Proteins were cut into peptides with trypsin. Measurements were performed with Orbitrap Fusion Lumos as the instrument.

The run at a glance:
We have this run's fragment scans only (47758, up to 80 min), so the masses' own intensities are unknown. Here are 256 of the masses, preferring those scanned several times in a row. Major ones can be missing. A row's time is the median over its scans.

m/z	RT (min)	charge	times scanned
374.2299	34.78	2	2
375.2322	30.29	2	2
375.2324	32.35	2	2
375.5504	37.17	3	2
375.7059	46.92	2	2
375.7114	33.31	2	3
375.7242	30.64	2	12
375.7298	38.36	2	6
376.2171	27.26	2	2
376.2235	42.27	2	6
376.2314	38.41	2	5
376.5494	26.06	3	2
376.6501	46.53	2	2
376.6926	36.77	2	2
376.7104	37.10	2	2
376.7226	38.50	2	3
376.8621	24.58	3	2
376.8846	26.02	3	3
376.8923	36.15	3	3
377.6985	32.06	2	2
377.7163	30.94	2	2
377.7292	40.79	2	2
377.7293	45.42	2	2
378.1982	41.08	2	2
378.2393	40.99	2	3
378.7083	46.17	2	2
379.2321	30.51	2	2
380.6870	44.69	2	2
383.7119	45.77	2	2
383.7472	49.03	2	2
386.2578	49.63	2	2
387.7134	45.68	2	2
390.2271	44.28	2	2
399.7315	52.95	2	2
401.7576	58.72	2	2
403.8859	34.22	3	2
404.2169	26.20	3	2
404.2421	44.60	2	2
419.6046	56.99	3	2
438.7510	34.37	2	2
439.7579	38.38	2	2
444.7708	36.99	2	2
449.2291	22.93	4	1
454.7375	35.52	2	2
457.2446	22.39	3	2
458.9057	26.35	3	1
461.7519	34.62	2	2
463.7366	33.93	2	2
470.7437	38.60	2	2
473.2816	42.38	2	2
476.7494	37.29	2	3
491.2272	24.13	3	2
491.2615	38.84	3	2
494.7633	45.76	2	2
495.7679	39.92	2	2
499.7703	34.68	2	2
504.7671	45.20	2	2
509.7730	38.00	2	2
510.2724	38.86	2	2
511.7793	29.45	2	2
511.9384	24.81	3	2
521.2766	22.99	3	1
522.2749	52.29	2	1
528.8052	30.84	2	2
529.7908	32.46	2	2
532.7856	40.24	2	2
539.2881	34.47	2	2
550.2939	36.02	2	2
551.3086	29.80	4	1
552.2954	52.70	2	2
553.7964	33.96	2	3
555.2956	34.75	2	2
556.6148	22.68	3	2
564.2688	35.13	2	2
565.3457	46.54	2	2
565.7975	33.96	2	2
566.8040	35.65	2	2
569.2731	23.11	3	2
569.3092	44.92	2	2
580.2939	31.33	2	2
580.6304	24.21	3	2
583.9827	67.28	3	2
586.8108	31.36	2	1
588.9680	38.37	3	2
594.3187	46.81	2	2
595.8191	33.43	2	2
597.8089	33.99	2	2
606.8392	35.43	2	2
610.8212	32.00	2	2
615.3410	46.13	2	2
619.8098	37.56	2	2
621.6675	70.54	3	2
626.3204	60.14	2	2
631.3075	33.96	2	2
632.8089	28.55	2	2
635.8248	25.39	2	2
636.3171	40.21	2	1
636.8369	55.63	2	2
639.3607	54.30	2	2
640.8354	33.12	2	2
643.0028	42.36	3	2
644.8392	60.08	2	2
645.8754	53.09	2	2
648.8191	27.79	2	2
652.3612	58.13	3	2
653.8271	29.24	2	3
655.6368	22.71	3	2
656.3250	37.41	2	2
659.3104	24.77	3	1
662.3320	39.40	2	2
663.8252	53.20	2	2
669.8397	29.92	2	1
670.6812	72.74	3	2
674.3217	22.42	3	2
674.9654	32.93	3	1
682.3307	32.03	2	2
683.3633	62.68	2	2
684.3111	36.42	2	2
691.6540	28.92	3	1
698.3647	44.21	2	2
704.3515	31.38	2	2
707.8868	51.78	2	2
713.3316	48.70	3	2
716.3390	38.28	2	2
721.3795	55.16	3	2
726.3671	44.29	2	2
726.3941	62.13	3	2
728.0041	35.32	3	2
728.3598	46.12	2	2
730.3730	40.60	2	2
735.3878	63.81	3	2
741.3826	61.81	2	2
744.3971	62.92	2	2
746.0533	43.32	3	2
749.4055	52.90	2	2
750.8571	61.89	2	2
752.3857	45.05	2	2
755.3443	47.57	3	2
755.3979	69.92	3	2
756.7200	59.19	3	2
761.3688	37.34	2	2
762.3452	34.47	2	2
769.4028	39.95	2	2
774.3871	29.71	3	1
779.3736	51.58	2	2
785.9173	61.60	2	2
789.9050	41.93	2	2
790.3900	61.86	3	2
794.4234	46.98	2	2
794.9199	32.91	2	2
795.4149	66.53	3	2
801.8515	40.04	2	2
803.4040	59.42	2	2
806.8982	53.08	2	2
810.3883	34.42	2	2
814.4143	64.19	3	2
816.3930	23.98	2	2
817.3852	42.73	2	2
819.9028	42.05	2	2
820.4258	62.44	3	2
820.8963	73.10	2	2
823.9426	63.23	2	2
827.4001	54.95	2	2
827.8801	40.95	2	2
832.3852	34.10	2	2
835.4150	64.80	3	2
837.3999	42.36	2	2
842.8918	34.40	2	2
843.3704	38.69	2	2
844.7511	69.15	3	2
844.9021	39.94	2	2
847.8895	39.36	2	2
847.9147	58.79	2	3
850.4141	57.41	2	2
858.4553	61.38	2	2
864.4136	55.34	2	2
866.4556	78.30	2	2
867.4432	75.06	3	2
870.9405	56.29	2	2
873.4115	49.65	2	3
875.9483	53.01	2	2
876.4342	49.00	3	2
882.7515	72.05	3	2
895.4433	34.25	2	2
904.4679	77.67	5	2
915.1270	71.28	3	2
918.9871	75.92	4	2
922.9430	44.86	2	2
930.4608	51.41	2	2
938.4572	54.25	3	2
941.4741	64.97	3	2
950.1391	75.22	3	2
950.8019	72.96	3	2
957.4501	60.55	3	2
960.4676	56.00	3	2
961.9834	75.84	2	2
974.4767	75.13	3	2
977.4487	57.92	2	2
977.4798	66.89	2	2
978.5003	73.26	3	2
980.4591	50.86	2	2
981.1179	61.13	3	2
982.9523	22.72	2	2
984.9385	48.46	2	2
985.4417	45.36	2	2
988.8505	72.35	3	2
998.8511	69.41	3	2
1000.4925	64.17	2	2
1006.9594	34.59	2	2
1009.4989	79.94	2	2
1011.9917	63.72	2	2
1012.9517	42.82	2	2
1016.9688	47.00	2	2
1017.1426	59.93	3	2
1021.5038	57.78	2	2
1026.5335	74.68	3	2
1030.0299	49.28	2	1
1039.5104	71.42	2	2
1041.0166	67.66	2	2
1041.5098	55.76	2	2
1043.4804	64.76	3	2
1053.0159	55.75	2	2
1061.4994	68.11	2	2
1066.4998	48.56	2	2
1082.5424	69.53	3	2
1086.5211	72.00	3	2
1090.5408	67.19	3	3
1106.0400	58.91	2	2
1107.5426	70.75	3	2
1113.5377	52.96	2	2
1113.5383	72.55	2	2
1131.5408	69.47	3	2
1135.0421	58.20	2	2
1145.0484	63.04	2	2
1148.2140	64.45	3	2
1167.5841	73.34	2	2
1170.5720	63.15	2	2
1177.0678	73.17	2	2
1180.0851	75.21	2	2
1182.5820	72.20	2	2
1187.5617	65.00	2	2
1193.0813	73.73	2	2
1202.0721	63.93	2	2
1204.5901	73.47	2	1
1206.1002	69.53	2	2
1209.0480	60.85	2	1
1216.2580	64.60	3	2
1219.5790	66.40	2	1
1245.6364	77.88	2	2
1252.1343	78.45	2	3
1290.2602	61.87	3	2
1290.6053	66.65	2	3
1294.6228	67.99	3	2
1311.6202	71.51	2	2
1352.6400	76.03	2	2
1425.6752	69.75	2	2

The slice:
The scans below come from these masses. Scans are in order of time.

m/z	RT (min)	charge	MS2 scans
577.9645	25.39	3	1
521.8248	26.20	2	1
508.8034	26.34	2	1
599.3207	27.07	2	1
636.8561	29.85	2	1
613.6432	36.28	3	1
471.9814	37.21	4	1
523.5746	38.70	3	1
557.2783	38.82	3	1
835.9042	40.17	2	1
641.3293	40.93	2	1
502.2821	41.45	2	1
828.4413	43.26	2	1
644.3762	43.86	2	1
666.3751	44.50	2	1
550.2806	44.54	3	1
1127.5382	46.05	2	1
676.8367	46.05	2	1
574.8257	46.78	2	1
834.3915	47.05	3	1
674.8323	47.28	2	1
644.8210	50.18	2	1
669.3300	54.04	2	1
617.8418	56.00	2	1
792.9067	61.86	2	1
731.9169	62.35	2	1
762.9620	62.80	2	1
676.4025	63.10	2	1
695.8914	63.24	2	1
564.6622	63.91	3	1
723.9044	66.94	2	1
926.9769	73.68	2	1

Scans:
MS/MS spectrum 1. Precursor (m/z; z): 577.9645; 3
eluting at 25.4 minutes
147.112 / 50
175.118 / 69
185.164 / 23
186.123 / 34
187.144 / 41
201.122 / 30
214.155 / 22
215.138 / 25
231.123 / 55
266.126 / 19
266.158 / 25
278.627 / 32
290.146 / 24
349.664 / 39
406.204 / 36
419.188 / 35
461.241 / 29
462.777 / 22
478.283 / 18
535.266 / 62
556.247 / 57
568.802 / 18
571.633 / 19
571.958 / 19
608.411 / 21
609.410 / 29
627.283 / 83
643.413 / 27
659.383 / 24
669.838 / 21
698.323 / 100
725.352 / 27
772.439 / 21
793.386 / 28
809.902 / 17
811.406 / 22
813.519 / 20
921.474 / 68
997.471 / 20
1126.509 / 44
Candidate peptides:
- KHQLVEADIAAHEDR: 0.99
Ion assignments: y1+ at 175.118, HQ internal at 266.126, b2+ at 266.158, y4++ at 278.627, y2+ at 290.146, y6++ at 349.664, y7++ at 406.204, y3+ at 419.188, b8++ at 461.241, y14+++ at 535.266, y4+ at 556.247, p-H2O+++ at 571.958, y5+ at 627.283, y12++ at 669.838, y6+ at 698.323, y13-NH3++ at 725.352, y7-H2O+ at 793.386, y7+ at 811.406, b8+ at 921.474, y9+ at 997.471, y10+ at 1126.509

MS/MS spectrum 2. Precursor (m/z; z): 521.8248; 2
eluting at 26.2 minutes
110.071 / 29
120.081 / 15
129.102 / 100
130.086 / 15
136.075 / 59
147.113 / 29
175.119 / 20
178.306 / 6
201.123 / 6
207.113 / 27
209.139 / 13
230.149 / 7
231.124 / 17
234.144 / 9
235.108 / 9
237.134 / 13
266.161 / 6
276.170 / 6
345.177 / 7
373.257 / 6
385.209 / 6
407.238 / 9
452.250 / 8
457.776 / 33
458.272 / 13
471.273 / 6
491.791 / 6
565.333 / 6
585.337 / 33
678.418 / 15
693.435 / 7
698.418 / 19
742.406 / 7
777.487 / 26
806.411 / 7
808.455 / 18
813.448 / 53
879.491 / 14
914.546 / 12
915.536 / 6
Candidate peptides:
- KHVLLFASK: 0.99
Ion assignments: H immonium at 110.071, F immonium at 120.081, y1-H2O+ at 129.102, y1-NH3+ at 130.086, y1+ at 147.113, y2+ at 234.144, b2+ at 266.161, y4+ at 452.250, y8++ at 457.776, y5+ at 565.333, y6+ at 678.418, y7+ at 777.487, y8+ at 914.546

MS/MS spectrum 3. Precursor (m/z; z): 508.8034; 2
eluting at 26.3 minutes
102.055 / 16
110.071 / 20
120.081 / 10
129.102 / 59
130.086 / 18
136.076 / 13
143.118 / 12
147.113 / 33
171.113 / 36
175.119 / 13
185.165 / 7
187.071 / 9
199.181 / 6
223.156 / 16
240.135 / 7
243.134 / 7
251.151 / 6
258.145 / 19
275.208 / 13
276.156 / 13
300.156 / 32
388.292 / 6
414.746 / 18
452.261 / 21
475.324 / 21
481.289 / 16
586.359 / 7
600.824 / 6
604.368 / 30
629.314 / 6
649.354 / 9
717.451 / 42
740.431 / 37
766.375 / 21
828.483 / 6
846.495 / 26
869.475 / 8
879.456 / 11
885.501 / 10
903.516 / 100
Candidate peptides:
- LGELESLKK: 0.99
Ion assignments: E immonium at 102.055, y1-H2O+ at 129.102, y1-NH3+ at 130.086, a2+ at 143.118, y1+ at 147.113, b2+ at 171.113, GE internal at 187.071, EL internal at 243.134, y2+ at 275.208, b3+ at 300.156, y3+ at 388.292, y7-H2O++ at 414.746, y8++ at 452.261, y4+ at 475.324, y5-H2O+ at 586.359, y5+ at 604.368, b6+ at 629.314, y6+ at 717.451, y7-H2O+ at 828.483, y7+ at 846.495, y8-H2O+ at 885.501, y8+ at 903.516

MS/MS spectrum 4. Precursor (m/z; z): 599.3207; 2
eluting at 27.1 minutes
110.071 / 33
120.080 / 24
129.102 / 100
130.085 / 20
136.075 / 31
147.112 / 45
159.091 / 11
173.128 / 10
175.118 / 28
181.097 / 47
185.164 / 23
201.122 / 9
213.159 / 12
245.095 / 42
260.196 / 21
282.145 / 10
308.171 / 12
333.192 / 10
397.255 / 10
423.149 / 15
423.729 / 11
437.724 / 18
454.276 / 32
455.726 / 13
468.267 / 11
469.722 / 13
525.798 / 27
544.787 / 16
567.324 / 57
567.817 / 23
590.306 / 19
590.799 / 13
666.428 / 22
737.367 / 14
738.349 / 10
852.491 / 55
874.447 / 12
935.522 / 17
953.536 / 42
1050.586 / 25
Candidate peptides:
- M[Oxidation]PTGEVLGHIK: 0.99
Ion assignments: H immonium at 110.071, y1-H2O+ at 129.102, y1-NH3+ at 130.085, y1+ at 147.112, b2-CH4SO+ at 181.097, VL-CO internal at 185.164, VL internal at 213.159, b2+ at 245.095, y2+ at 260.196, b3-CH4SO+ at 282.145, LGH internal at 308.171, y3+ at 397.255, y4+ at 454.276, y9-H2O++ at 468.267, b9++ at 469.722, y10++ at 525.798, p-H2O++ at 590.306, p-NH3++ at 590.799, y6+ at 666.428, y8+ at 852.491, y9-H2O+ at 935.522, y9+ at 953.536, y10+ at 1050.586

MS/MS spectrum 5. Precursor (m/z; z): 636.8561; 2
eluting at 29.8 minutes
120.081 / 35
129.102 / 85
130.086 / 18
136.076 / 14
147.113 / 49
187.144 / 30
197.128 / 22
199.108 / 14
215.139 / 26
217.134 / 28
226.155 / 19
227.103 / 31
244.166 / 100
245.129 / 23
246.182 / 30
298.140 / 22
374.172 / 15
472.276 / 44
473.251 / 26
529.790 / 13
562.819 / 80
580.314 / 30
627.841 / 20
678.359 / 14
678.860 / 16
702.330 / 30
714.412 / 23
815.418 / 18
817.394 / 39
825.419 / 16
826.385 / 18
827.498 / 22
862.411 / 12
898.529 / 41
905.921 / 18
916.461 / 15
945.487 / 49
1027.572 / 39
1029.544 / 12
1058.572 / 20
Candidate peptides: no peptide assigned

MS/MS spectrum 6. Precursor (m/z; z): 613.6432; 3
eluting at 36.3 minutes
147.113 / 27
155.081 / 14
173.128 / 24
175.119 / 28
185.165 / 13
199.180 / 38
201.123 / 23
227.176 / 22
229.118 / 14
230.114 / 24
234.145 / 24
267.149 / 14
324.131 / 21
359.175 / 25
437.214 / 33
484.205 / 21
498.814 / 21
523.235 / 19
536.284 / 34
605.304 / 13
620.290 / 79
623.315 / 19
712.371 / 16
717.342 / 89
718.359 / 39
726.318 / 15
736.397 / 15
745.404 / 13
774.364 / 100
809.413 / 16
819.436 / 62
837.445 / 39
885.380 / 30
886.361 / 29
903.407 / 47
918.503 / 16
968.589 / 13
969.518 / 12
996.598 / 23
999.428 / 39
Candidate peptides:
- GEHLVSLTVEGPPSSDSK: 0.99
Ion assignments: y1+ at 147.113, GP internal at 155.081, SL-CO internal at 173.128, SL internal at 201.123, VE internal at 229.118, y2+ at 234.145, b3+ at 324.131, y7++ at 359.175, b4+ at 437.214, PPSSD internal at 484.205, y5+ at 523.235, b5+ at 536.284, b6-H2O+ at 605.304, y6+ at 620.290, b6+ at 623.315, y7+ at 717.342, b7+ at 736.397, y8+ at 774.364, b8-H2O+ at 819.436, b8+ at 837.445, y9+ at 903.407, b9-H2O+ at 918.503

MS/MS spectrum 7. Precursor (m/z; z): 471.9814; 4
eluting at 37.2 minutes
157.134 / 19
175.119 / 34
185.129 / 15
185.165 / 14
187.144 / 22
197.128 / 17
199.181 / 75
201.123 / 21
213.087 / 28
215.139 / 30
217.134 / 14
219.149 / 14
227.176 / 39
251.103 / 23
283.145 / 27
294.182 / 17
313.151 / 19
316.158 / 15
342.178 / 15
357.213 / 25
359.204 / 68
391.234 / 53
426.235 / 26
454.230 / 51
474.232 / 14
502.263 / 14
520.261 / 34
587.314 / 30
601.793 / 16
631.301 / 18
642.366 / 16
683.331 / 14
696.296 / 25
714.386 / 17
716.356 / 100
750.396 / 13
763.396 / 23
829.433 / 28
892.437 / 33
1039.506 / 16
Candidate peptides:
- KIDNPDYFEDKEPFK: 0.99
Ion assignments: y2+ at 294.182, b6++ at 342.178, b3+ at 357.213, y3+ at 391.234, b4-NH3+ at 454.230, y4-H2O+ at 502.263, y8++ at 520.261, y9++ at 601.793, b6+ at 683.331, y6+ at 763.396, y7+ at 892.437, y8+ at 1039.506

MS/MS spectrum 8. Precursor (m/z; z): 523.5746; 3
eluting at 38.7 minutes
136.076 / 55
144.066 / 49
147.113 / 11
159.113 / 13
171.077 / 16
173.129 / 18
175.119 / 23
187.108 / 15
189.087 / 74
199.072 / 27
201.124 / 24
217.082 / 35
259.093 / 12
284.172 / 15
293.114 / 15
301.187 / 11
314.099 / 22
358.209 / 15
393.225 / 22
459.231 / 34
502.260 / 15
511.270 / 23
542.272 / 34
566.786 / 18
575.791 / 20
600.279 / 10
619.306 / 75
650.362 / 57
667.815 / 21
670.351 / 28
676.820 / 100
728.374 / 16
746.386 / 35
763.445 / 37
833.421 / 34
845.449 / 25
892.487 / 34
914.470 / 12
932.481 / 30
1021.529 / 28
Candidate peptides:
- DTDSEEEIKEAFR: 0.99
Ion assignments: y1+ at 175.119, a2+ at 189.087, b2-H2O+ at 199.072, b2+ at 217.082, EE internal at 259.093, b3-H2O+ at 314.099, y3+ at 393.225, y8-H2O++ at 502.260, y8++ at 511.270, y9-H2O++ at 566.786, y9++ at 575.791, y10++ at 619.306, y5+ at 650.362, y11-H2O++ at 667.815, y11++ at 676.820, y6+ at 763.445, y7+ at 892.487, y8+ at 1021.529

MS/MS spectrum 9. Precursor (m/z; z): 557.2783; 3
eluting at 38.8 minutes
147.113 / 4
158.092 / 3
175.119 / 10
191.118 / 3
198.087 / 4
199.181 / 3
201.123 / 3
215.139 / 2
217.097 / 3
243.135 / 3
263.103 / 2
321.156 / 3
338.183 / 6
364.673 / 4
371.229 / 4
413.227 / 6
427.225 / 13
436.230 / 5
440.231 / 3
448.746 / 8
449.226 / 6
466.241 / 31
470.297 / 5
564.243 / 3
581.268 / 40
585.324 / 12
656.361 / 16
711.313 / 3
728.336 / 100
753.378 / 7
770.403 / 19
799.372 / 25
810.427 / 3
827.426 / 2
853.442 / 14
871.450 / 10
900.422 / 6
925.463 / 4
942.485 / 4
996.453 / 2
Candidate peptides:
- KLEVDANTAFDQYR: 0.99
Ion assignments: y1-NH3+ at 158.092, y1+ at 175.119, LE-CO internal at 215.139, LE internal at 243.135, FD internal at 263.103, y2-NH3+ at 321.156, y2+ at 338.183, y5++ at 364.673, b3+ at 371.229, b8-H2O++ at 427.225, b8++ at 436.230, y3+ at 466.241, b4+ at 470.297, y4-NH3+ at 564.243, y4+ at 581.268, b5+ at 585.324, b6+ at 656.361, y5-NH3+ at 711.313, y5+ at 728.336, b7-NH3+ at 753.378, b7+ at 770.403, y6+ at 799.372, b8-H2O+ at 853.442, b8+ at 871.450, y7+ at 900.422, b9-NH3+ at 925.463, b9+ at 942.485, y8-H2O+ at 996.453

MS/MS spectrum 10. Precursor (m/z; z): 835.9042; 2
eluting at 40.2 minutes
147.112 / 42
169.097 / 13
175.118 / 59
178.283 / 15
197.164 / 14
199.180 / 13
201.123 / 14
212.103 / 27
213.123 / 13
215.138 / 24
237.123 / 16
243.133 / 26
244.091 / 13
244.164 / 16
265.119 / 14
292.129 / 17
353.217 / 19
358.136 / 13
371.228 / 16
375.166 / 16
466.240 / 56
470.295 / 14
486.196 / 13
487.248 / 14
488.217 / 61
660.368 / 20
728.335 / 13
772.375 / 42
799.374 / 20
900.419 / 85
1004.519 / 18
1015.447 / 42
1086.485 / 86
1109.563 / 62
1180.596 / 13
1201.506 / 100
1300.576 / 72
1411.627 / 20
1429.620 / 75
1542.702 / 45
Relative to scan 9, the neutral mass is about 0.98 Da heavier. The peaks in common include scan 9's b3+, b4+, y1+, y3+, y5+, y6+ and y7+.
Candidate peptides:
- KLEVDAN[Deamidated]TAFDQYR: 0.99
Ion assignments: y1+ at 175.118, LE-CO internal at 215.138, LE internal at 243.133, DQ internal at 244.091, QY internal at 292.129, b3-H2O+ at 353.217, b3+ at 371.228, y3+ at 466.240, b4+ at 470.295, y5+ at 728.335, y6+ at 799.374, y7+ at 900.419, y8+ at 1015.447, y9+ at 1086.485, y10+ at 1201.506, y11+ at 1300.576, y12+ at 1429.620, y13+ at 1542.702

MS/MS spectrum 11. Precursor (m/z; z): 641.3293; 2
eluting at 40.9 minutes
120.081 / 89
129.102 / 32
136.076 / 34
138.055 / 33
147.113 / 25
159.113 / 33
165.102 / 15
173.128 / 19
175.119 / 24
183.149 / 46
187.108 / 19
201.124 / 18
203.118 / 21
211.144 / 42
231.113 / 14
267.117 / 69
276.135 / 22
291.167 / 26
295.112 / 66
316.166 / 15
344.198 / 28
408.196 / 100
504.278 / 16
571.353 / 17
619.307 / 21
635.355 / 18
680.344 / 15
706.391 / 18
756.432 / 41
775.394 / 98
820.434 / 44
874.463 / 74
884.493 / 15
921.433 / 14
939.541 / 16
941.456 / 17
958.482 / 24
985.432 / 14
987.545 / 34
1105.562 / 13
Candidate peptides:
- M[Oxidation]FLVGVDNVGSK: 0.99
Ion assignments: F immonium at 120.081, y1-H2O+ at 129.102, y1+ at 147.113, b2-CH4SO+ at 231.113, a2+ at 267.117, y3+ at 291.167, b2+ at 295.112, b3-CH4SO+ at 344.198, b3+ at 408.196, y5+ at 504.278, y6+ at 619.307, y8+ at 775.394, y9+ at 874.463, y10+ at 987.545

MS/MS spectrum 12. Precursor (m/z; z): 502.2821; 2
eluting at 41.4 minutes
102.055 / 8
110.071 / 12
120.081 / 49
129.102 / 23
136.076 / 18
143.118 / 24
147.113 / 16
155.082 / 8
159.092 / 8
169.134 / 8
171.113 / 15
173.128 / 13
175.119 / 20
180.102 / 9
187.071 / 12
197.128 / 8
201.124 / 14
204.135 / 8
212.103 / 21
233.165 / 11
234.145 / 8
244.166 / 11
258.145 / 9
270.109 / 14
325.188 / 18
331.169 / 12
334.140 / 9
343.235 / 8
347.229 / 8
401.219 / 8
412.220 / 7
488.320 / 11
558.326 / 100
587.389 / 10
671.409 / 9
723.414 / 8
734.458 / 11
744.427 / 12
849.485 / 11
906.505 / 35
Candidate peptides:
- PGDFVLTVR: 0.99
Ion assignments: F immonium at 120.081, b2+ at 155.082, y1+ at 175.119, b3+ at 270.109, y4+ at 488.320, y5+ at 587.389, y6+ at 734.458, y7+ at 849.485, y8+ at 906.505

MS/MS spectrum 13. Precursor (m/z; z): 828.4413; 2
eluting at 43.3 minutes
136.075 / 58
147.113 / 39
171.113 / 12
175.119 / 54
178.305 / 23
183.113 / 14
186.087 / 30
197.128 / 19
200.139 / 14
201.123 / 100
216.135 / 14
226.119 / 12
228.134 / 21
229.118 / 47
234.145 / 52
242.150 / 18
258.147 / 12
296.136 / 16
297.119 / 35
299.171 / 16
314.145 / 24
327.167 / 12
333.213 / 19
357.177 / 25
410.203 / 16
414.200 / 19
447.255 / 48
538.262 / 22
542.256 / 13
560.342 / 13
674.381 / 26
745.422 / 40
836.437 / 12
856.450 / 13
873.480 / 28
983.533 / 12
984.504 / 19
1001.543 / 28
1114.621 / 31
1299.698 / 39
Candidate peptides:
- DLQGQLQQANVNISK: 0.99
Ion assignments: y1+ at 147.113, QG internal at 186.087, NI-CO internal at 200.139, a2+ at 201.123, y2-H2O+ at 216.135, NI internal at 228.134, b2+ at 229.118, y2+ at 234.145, LQ internal at 242.150, LQG internal at 299.171, QGQ internal at 314.145, b3+ at 357.177, b4+ at 414.200, b5+ at 542.256, y5+ at 560.342, y6+ at 674.381, y7+ at 745.422, y8-NH3+ at 856.450, y8+ at 873.480, y9-H2O+ at 983.533, y9-NH3+ at 984.504, y9+ at 1001.543, y10+ at 1114.621, y12+ at 1299.698

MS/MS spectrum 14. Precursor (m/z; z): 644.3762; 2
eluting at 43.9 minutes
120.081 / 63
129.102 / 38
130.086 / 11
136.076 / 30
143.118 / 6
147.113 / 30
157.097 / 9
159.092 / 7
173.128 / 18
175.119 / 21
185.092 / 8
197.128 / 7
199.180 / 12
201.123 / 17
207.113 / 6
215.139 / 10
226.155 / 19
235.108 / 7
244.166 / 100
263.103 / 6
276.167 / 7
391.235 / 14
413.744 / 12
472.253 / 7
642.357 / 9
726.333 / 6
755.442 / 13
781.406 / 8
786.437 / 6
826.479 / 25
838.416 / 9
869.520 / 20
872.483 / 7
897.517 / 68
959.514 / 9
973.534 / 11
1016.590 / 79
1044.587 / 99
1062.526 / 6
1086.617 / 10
Candidate peptides:
- SRVEGLLAAFPK: 0.99
Ion assignments: F immonium at 120.081, y1-H2O+ at 129.102, y1-NH3+ at 130.086, y1+ at 147.113, y2-H2O+ at 226.155, y2+ at 244.166, y3+ at 391.235, b8++ at 413.744, b4+ at 472.253, b6+ at 642.357, b7+ at 755.442, b8+ at 826.479, a9+ at 869.520, b9+ at 897.517, a10+ at 1016.590, b10+ at 1044.587

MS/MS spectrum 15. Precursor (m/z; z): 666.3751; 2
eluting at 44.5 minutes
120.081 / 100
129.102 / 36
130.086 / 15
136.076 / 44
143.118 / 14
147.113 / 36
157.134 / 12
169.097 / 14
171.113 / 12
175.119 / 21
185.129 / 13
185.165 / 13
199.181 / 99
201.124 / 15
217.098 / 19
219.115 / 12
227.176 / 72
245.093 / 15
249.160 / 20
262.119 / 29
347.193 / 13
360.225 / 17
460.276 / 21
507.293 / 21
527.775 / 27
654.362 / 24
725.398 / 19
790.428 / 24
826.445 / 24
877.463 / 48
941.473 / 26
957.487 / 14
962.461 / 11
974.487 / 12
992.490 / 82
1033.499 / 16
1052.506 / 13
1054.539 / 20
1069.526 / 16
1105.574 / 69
Candidate peptides:
- LLIDSGSSVLAEK: 0.99
Ion assignments: y1-H2O+ at 129.102, y1-NH3+ at 130.086, y1+ at 147.113, LA-CO internal at 157.134, LA internal at 185.129, a2+ at 199.181, b2+ at 227.176, y3+ at 347.193, y4+ at 460.276, y8+ at 790.428, y9+ at 877.463, y10-H2O+ at 974.487, y10+ at 992.490, y11+ at 1105.574

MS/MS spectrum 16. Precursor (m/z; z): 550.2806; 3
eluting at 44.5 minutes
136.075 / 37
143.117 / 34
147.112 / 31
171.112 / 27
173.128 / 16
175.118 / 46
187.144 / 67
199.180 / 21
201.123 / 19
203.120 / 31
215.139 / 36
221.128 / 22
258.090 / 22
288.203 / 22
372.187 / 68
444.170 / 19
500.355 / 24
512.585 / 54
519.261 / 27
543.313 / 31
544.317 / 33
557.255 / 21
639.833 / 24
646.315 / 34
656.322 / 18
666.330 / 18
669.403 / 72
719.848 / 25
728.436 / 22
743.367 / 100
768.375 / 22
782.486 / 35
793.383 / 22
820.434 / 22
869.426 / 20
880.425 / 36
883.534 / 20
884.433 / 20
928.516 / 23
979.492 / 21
Candidate peptides:
- IPC[Carbamidomethyl]WIVHPGIEGDR: 0.99
Ion assignments: y1+ at 175.118, y7++ at 372.187, PC[Carbamidomethyl]W internal at 444.170, y13+++ at 512.585, b4+ at 557.255, y11++ at 639.833, y6+ at 646.315, PC[Carbamidomethyl]WIV internal at 656.322, y12++ at 719.848, y7+ at 743.367, y13++ at 768.375, PC[Carbamidomethyl]WIVH internal at 793.383, y8+ at 880.425, y9+ at 979.492

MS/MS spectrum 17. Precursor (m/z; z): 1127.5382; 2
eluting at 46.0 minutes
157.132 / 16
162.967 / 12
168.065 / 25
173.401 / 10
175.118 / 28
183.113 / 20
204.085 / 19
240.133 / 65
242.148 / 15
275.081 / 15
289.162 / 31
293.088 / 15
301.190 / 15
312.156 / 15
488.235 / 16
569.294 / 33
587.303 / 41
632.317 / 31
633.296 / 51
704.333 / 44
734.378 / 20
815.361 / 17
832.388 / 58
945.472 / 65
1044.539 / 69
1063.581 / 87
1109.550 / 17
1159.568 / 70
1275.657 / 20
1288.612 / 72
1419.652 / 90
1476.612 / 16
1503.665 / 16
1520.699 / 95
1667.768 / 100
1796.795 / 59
Candidate peptides:
- VVEKEFN[Deamidated]MDDVIQASQENR as its M+2 isotope: 0.60
- VVEKEFNMDDVIQASQENR as its M+3 isotope: 0.30
A deamidated peptide is hard to tell from a heavier isotope of the unmodified one.
Ion assignments under the best match: y1+ at 175.118, y2+ at 289.162, y5+ at 633.296, y6+ at 704.333, y7-NH3+ at 815.361, y7+ at 832.388, y8+ at 945.472, y9+ at 1044.539, y10+ at 1159.568

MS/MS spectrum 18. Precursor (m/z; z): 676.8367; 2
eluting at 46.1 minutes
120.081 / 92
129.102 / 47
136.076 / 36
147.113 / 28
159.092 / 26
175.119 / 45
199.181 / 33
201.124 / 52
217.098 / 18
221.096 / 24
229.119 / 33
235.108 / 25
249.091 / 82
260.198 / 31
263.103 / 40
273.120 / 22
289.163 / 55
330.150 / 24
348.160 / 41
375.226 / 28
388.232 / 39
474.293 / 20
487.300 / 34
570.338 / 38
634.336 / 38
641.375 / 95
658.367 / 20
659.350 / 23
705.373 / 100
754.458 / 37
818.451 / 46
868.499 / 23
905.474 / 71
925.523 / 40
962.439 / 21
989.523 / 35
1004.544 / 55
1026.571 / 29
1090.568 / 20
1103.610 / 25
Candidate peptides:
- FDTGNLAM[Oxidation]VVGGR: 0.99
Ion assignments: F immonium at 120.081, y1+ at 175.119, a2+ at 235.108, b2+ at 263.103, TGN internal at 273.120, y3+ at 289.163, y4+ at 388.232, y5+ at 487.300, y6-CH4SO+ at 570.338, y6+ at 634.336, y7-CH4SO+ at 641.375, y7+ at 705.373, y8-CH4SO+ at 754.458, y8+ at 818.451, y9-CH4SO+ at 868.499, y10-CH4SO+ at 925.523, y10+ at 989.523, y11-CH4SO+ at 1026.571, y11+ at 1090.568

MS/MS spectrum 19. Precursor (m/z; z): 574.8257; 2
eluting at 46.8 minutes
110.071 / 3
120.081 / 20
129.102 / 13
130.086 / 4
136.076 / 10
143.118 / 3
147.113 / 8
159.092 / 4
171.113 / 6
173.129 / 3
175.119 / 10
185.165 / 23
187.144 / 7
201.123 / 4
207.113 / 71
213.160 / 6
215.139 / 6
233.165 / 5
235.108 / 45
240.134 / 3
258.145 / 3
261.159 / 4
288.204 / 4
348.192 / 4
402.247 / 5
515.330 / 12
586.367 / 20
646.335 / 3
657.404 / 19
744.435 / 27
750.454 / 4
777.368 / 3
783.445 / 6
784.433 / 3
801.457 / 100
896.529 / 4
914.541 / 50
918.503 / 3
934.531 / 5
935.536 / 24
Candidate peptides:
- SFLGSAALNIR: 0.99
Ion assignments: F immonium at 120.081, LG-CO internal at 143.118, LG internal at 171.113, y1+ at 175.119, a2+ at 207.113, FL-CO internal at 233.165, b2+ at 235.108, LGS-H2O internal at 240.134, LGS internal at 258.145, FL internal at 261.159, y2+ at 288.204, b3+ at 348.192, y3+ at 402.247, y4+ at 515.330, y5+ at 586.367, y6+ at 657.404, y7+ at 744.435, y8-H2O+ at 783.445, y8-NH3+ at 784.433, y8+ at 801.457, y9-H2O+ at 896.529, y9+ at 914.541

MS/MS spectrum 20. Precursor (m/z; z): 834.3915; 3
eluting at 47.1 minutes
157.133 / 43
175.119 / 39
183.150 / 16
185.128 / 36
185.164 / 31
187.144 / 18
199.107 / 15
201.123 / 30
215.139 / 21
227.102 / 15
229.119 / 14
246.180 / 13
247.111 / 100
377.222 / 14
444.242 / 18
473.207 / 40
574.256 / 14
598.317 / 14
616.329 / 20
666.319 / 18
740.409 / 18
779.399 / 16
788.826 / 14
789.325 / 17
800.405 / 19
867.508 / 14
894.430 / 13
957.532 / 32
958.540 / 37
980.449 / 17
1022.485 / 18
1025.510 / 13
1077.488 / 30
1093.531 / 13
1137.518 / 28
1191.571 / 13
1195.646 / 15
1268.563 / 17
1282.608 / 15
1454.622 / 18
Candidate peptides:
- AITPMGTFPHYGEVNEDYVMVK as its M+3 isotope: 0.40
- AITPMGTFPHYGEVN[Deamidated]EDYVMVK as its M+2 isotope: 0.15
- something unlisted: 0.45
A deamidated peptide is hard to tell from a heavier isotope of the unmodified one.
Ion assignments under the best match: a2+ at 157.133, b2+ at 185.128, y2+ at 246.180, y3+ at 377.222, y8-NH3+ at 980.449, y11+ at 1282.608

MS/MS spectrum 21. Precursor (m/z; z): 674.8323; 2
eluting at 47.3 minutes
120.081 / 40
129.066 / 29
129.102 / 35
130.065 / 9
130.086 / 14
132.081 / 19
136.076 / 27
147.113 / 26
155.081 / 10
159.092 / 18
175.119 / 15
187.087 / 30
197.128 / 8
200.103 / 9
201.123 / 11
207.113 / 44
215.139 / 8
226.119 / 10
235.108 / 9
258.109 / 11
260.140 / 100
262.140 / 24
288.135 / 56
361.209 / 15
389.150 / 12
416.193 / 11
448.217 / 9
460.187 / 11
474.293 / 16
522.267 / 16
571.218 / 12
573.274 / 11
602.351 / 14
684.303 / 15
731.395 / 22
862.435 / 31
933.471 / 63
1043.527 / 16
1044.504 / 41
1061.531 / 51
Candidate peptides:
- TWQAMEQLVDK: 0.99
Ion assignments: y1-H2O+ at 129.102, y1-NH3+ at 130.086, y1+ at 147.113, W immonium at 159.092, QA internal at 200.103, EQ internal at 258.109, a2+ at 260.140, y2+ at 262.140, b2+ at 288.135, y3+ at 361.209, MEQ internal at 389.150, b3+ at 416.193, QAME internal at 460.187, y4+ at 474.293, y9-H2O++ at 522.267, y5+ at 602.351, y6+ at 731.395, y7+ at 862.435, y8+ at 933.471, y9-H2O+ at 1043.527, y9-NH3+ at 1044.504, y9+ at 1061.531

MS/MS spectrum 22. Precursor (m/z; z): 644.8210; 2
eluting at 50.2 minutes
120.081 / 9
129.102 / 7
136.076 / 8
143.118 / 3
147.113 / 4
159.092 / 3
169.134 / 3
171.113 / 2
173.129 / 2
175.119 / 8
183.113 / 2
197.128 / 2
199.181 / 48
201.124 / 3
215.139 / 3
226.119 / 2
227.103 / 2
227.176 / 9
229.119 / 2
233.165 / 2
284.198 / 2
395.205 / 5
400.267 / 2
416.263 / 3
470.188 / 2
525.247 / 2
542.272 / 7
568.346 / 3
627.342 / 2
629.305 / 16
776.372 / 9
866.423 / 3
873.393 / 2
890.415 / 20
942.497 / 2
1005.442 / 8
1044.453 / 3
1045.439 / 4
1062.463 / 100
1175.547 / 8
Candidate peptides:
- LIGN[Deamidated]NFSFGYR: 0.99
Ion assignments: F immonium at 120.081, Y immonium at 136.076, IG-CO internal at 143.118, IG internal at 171.113, y1+ at 175.119, a2+ at 199.181, b2+ at 227.176, b3+ at 284.198, y3+ at 395.205, y4-NH3+ at 525.247, y4+ at 542.272, y5+ at 629.305, y6+ at 776.372, y7-NH3+ at 873.393, y7+ at 890.415, y8+ at 1005.442, y9-H2O+ at 1044.453, y9-NH3+ at 1045.439, y9+ at 1062.463, y10+ at 1175.547

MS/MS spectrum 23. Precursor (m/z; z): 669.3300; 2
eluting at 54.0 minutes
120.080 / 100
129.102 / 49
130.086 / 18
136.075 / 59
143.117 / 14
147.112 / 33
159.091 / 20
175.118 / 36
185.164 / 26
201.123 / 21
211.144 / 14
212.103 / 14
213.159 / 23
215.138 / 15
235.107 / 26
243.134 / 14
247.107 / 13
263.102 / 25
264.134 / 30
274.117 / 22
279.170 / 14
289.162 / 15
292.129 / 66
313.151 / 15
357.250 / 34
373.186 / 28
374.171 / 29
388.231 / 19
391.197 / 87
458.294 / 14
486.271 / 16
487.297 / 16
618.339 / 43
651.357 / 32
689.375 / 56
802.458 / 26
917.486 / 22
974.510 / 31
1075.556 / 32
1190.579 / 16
Relative to scan 18, this peptide measures about 15.01 Da lighter. Recurring here: scan 18's b2+, y1+, y3+, y4+ and y5+. Shifted by that mass: that scan's y10+ to 974.510, y11+ to 1075.556.
Candidate peptides:
- FDTGN[Deamidated]LAMVVGGR: 0.99
Ion assignments: F immonium at 120.080, y1+ at 175.118, a2+ at 235.107, b2+ at 263.102, y3+ at 289.162, y4+ at 388.231, y5+ at 487.297, y6+ at 618.339, y7+ at 689.375, y8+ at 802.458, y9+ at 917.486, y10+ at 974.510, y11+ at 1075.556, y12+ at 1190.579

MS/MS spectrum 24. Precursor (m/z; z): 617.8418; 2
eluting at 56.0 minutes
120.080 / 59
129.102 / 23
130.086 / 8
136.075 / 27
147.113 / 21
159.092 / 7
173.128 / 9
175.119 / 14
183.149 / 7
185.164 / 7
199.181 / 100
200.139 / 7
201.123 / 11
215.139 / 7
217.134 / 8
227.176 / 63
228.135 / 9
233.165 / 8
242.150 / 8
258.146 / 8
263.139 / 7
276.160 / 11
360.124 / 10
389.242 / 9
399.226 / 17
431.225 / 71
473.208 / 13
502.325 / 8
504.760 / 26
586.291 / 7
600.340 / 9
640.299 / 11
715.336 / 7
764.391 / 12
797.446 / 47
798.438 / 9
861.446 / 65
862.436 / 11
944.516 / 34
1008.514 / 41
Candidate peptides:
- LIFPM[Oxidation]DLLEK: 0.99
Ion assignments: F immonium at 120.080, y1-H2O+ at 129.102, y1-NH3+ at 130.086, y1+ at 147.113, a2+ at 199.181, b2+ at 227.176, y2-H2O+ at 258.146, y2+ at 276.160, PM[Oxidation]D internal at 360.124, y3+ at 389.242, y7-CH4SO++ at 399.226, y7++ at 431.225, PM[Oxidation]DL internal at 473.208, y4+ at 502.325, y8++ at 504.760, PM[Oxidation]DLL internal at 586.291, PM[Oxidation]DLLE internal at 715.336, y6+ at 764.391, y7-CH4SO+ at 797.446, y7+ at 861.446, y8-CH4SO+ at 944.516, y8+ at 1008.514

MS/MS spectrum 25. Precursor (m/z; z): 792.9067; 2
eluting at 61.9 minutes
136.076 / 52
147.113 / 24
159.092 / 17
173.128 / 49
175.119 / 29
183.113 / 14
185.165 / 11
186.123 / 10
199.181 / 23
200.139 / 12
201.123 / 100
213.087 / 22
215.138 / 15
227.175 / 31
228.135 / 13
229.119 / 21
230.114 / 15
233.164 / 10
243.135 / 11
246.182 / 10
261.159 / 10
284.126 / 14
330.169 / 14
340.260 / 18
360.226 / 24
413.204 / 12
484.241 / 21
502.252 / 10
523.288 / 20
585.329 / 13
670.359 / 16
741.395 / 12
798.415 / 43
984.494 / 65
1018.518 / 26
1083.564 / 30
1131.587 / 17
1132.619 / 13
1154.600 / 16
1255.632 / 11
Candidate peptides:
- SLETAVWGAFYNVK: 0.99
Ion assignments: Y immonium at 136.076, y1+ at 147.113, W immonium at 159.092, a2+ at 173.128, b2-H2O+ at 183.113, b2+ at 201.123, LE-CO internal at 215.138, LE internal at 243.135, y2+ at 246.182, b3+ at 330.169, y3+ at 360.226, b4-H2O+ at 413.204, b5-H2O+ at 484.241, b5+ at 502.252, y4+ at 523.288, y5+ at 670.359, y6+ at 741.395, y7+ at 798.415, y8+ at 984.494, y9+ at 1083.564, y10+ at 1154.600

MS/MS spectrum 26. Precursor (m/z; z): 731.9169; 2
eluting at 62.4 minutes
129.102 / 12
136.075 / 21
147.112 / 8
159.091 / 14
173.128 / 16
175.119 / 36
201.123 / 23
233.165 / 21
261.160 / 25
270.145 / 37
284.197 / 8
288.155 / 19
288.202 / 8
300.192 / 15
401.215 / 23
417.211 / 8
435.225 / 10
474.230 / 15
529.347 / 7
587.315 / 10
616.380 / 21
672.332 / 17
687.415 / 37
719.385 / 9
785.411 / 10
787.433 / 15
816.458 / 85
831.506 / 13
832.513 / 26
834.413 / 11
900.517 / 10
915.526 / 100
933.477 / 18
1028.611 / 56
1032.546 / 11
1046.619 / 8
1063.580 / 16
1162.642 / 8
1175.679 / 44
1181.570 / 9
Candidate peptides:
- SSIFLVEASQILR: 0.99
Ion assignments: SI-CO internal at 173.128, y1+ at 175.119, SI internal at 201.123, IF-CO internal at 233.165, IF internal at 261.160, b3-H2O+ at 270.145, b3+ at 288.155, y2+ at 288.202, b4-H2O+ at 417.211, b4+ at 435.225, y4+ at 529.347, y5+ at 616.380, y6+ at 687.415, y7+ at 816.458, y8+ at 915.526, y9+ at 1028.611, y10+ at 1175.679

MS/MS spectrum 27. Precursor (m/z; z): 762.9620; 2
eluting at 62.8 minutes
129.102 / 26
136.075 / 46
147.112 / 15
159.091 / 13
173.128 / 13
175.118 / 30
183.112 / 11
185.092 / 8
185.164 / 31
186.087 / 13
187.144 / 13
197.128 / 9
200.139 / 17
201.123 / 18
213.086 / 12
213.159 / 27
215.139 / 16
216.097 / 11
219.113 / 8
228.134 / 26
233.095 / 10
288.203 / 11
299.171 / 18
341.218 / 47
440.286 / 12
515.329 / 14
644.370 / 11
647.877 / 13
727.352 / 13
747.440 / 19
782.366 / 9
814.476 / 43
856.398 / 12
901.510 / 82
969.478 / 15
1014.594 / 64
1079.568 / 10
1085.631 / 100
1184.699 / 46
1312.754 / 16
Candidate peptides:
- IVQVALSGLENILR: 0.99
Ion assignments: LS-CO internal at 173.128, y1+ at 175.118, LS-H2O internal at 183.112, a2+ at 185.164, VQ-CO internal at 200.139, LS internal at 201.123, b2+ at 213.159, VQ internal at 228.134, y2+ at 288.203, QVA internal at 299.171, b3+ at 341.218, b4+ at 440.286, y4+ at 515.329, y5+ at 644.370, y12-H2O++ at 647.877, y7+ at 814.476, y8+ at 901.510, y9+ at 1014.594, y10+ at 1085.631, y11+ at 1184.699, y12+ at 1312.754

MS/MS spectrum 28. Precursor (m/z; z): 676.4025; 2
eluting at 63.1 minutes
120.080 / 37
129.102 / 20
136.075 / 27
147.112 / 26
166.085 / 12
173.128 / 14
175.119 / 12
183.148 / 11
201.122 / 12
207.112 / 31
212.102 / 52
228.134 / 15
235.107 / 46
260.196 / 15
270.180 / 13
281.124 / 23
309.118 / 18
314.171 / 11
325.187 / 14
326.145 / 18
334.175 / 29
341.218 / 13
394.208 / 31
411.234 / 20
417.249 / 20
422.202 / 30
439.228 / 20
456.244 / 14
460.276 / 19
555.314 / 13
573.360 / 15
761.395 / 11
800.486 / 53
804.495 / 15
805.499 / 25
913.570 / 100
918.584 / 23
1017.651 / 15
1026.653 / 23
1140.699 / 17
Candidate peptides:
- GGPNIINLLDVVK: 0.99
Ion assignments: y1-H2O+ at 129.102, y1+ at 147.112, b3+ at 212.102, NI internal at 228.134, b4-NH3+ at 309.118, DVV internal at 314.171, PNI internal at 325.187, b4+ at 326.145, NII internal at 341.218, a5+ at 411.234, b5-NH3+ at 422.202, b5+ at 439.228, NLLD internal at 456.244, y4+ at 460.276, y5+ at 573.360, y7+ at 800.486, y8+ at 913.570, y9+ at 1026.653, y10+ at 1140.699

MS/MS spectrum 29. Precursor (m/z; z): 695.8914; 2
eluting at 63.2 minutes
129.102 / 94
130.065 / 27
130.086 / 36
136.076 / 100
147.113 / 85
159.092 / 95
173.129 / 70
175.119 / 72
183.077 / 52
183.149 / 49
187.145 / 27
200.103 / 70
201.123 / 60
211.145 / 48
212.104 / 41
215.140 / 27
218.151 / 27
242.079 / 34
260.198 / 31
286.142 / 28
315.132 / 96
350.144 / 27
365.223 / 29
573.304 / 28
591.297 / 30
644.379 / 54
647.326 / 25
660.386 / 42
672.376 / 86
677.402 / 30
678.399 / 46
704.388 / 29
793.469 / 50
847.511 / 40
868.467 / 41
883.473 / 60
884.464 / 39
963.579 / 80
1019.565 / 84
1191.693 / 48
Candidate peptides:
- AQDIGIWYAILK: 0.99
Ion assignments: y1-H2O+ at 129.102, y1-NH3+ at 130.086, Y immonium at 136.076, y1+ at 147.113, W immonium at 159.092, b2-NH3+ at 183.077, b2+ at 200.103, y2+ at 260.198, DIG internal at 286.142, b3+ at 315.132, y11++ at 660.386, y6+ at 793.469, y8+ at 963.579, y10+ at 1191.693

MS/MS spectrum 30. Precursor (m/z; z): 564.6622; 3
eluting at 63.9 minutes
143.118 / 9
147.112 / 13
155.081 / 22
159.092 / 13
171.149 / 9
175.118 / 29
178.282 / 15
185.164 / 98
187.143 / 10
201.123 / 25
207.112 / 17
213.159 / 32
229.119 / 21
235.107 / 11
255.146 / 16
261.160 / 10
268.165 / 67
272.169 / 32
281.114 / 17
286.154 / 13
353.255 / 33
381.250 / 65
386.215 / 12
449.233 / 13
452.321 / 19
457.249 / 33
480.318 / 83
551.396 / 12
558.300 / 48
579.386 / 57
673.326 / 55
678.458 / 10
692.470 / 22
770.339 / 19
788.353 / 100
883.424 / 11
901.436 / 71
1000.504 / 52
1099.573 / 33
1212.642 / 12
Candidate peptides:
- VIPGLLVVLDDTANPR: 0.99
Ion assignments: PG internal at 155.081, y1+ at 175.118, a2+ at 185.164, LD-CO internal at 201.123, b2+ at 213.159, LD internal at 229.119, y2-NH3+ at 255.146, IPG internal at 268.165, y2+ at 272.169, IPGL internal at 381.250, y3+ at 386.215, a5+ at 452.321, y4+ at 457.249, b5+ at 480.318, y5+ at 558.300, PGLLVV internal at 579.386, y6+ at 673.326, b7+ at 692.470, y7-H2O+ at 770.339, y7+ at 788.353, y8-H2O+ at 883.424, y8+ at 901.436, y9+ at 1000.504, y10+ at 1099.573

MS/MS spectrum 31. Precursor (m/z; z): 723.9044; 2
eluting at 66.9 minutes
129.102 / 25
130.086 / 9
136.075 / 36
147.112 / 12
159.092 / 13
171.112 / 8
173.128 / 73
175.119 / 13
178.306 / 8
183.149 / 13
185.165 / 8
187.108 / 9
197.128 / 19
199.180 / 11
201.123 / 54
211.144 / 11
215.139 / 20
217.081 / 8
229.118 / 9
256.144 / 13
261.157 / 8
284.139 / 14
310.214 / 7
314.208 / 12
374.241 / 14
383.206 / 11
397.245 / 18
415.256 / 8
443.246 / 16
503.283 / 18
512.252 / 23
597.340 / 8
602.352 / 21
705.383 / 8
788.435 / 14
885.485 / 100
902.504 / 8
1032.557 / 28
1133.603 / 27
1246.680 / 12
Candidate peptides:
- SILTFPWVELGGK: 0.99
Ion assignments: y1-H2O+ at 129.102, y1-NH3+ at 130.086, y1+ at 147.112, W immonium at 159.092, LG internal at 171.112, a2+ at 173.128, y2-NH3+ at 187.108, LT-H2O internal at 197.128, b2+ at 201.123, LT internal at 215.139, VE internal at 229.118, PW-CO internal at 256.144, y3+ at 261.157, PW internal at 284.139, b3+ at 314.208, y4+ at 374.241, PWV internal at 383.206, b4-H2O+ at 397.245, b4+ at 415.256, y8++ at 443.246, y5+ at 503.283, PWVE internal at 512.252, y6+ at 602.352, y7+ at 788.435, y8+ at 885.485, y9+ at 1032.557, y10+ at 1133.603, y11+ at 1246.680

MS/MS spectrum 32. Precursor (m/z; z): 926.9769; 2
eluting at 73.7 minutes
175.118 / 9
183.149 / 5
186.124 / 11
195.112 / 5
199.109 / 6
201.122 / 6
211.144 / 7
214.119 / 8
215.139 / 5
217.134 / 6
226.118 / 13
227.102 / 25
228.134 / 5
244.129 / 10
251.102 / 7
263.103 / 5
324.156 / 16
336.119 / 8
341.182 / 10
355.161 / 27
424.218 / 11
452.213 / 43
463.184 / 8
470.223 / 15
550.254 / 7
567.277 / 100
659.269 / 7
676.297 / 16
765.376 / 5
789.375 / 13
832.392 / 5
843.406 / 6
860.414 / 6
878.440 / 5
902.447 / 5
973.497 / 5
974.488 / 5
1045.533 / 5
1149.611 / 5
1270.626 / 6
Candidate peptides:
- NVFDEAILAALEPPEQP: 0.90
Ion assignments: a2+ at 186.124, PP internal at 195.112, b2+ at 214.119, y2-H2O+ at 226.118, y2-NH3+ at 227.102, y2+ at 244.129, FD internal at 263.103, EPP internal at 324.156, y3-H2O+ at 355.161, y4-H2O+ at 452.213, FDEA internal at 463.184, y4+ at 470.223, y5-NH3+ at 550.254, y5+ at 567.277, b6-NH3+ at 659.269, b6+ at 676.297, b7+ at 789.375, b9+ at 973.497

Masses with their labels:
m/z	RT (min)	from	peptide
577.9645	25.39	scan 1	KHQLVEADIAAHEDR
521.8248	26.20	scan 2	KHVLLFASK
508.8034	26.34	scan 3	LGELESLKK
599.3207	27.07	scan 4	M[Oxidation]PTGEVLGHIK
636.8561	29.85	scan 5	unassigned
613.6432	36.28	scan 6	GEHLVSLTVEGPPSSDSK
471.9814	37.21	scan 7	KIDNPDYFEDKEPFK
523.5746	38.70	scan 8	DTDSEEEIKEAFR
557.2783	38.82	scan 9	KLEVDANTAFDQYR
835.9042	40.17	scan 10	KLEVDAN[Deamidated]TAFDQYR
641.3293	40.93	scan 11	M[Oxidation]FLVGVDNVGSK
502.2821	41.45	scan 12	PGDFVLTVR
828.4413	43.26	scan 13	DLQGQLQQANVNISK
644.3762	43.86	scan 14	SRVEGLLAAFPK
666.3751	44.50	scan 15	LLIDSGSSVLAEK
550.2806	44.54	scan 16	IPC[Carbamidomethyl]WIVHPGIEGDR
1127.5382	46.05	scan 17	VVEKEFN[Deamidated]MDDVIQASQENR as its M+2 isotope (uncertain)
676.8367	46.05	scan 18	FDTGNLAM[Oxidation]VVGGR
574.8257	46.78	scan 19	SFLGSAALNIR
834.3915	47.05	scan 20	AITPMGTFPHYGEVNEDYVMVK as its M+3 isotope (only a guess)
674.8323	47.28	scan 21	TWQAMEQLVDK
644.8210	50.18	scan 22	LIGN[Deamidated]NFSFGYR
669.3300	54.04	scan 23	FDTGN[Deamidated]LAMVVGGR
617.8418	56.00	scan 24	LIFPM[Oxidation]DLLEK
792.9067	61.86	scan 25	SLETAVWGAFYNVK
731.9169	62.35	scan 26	SSIFLVEASQILR
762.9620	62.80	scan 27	IVQVALSGLENILR
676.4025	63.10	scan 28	GGPNIINLLDVVK
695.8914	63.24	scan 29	AQDIGIWYAILK
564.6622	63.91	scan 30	VIPGLLVVLDDTANPR
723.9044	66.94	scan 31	SILTFPWVELGGK
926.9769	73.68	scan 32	NVFDEAILAALEPPEQP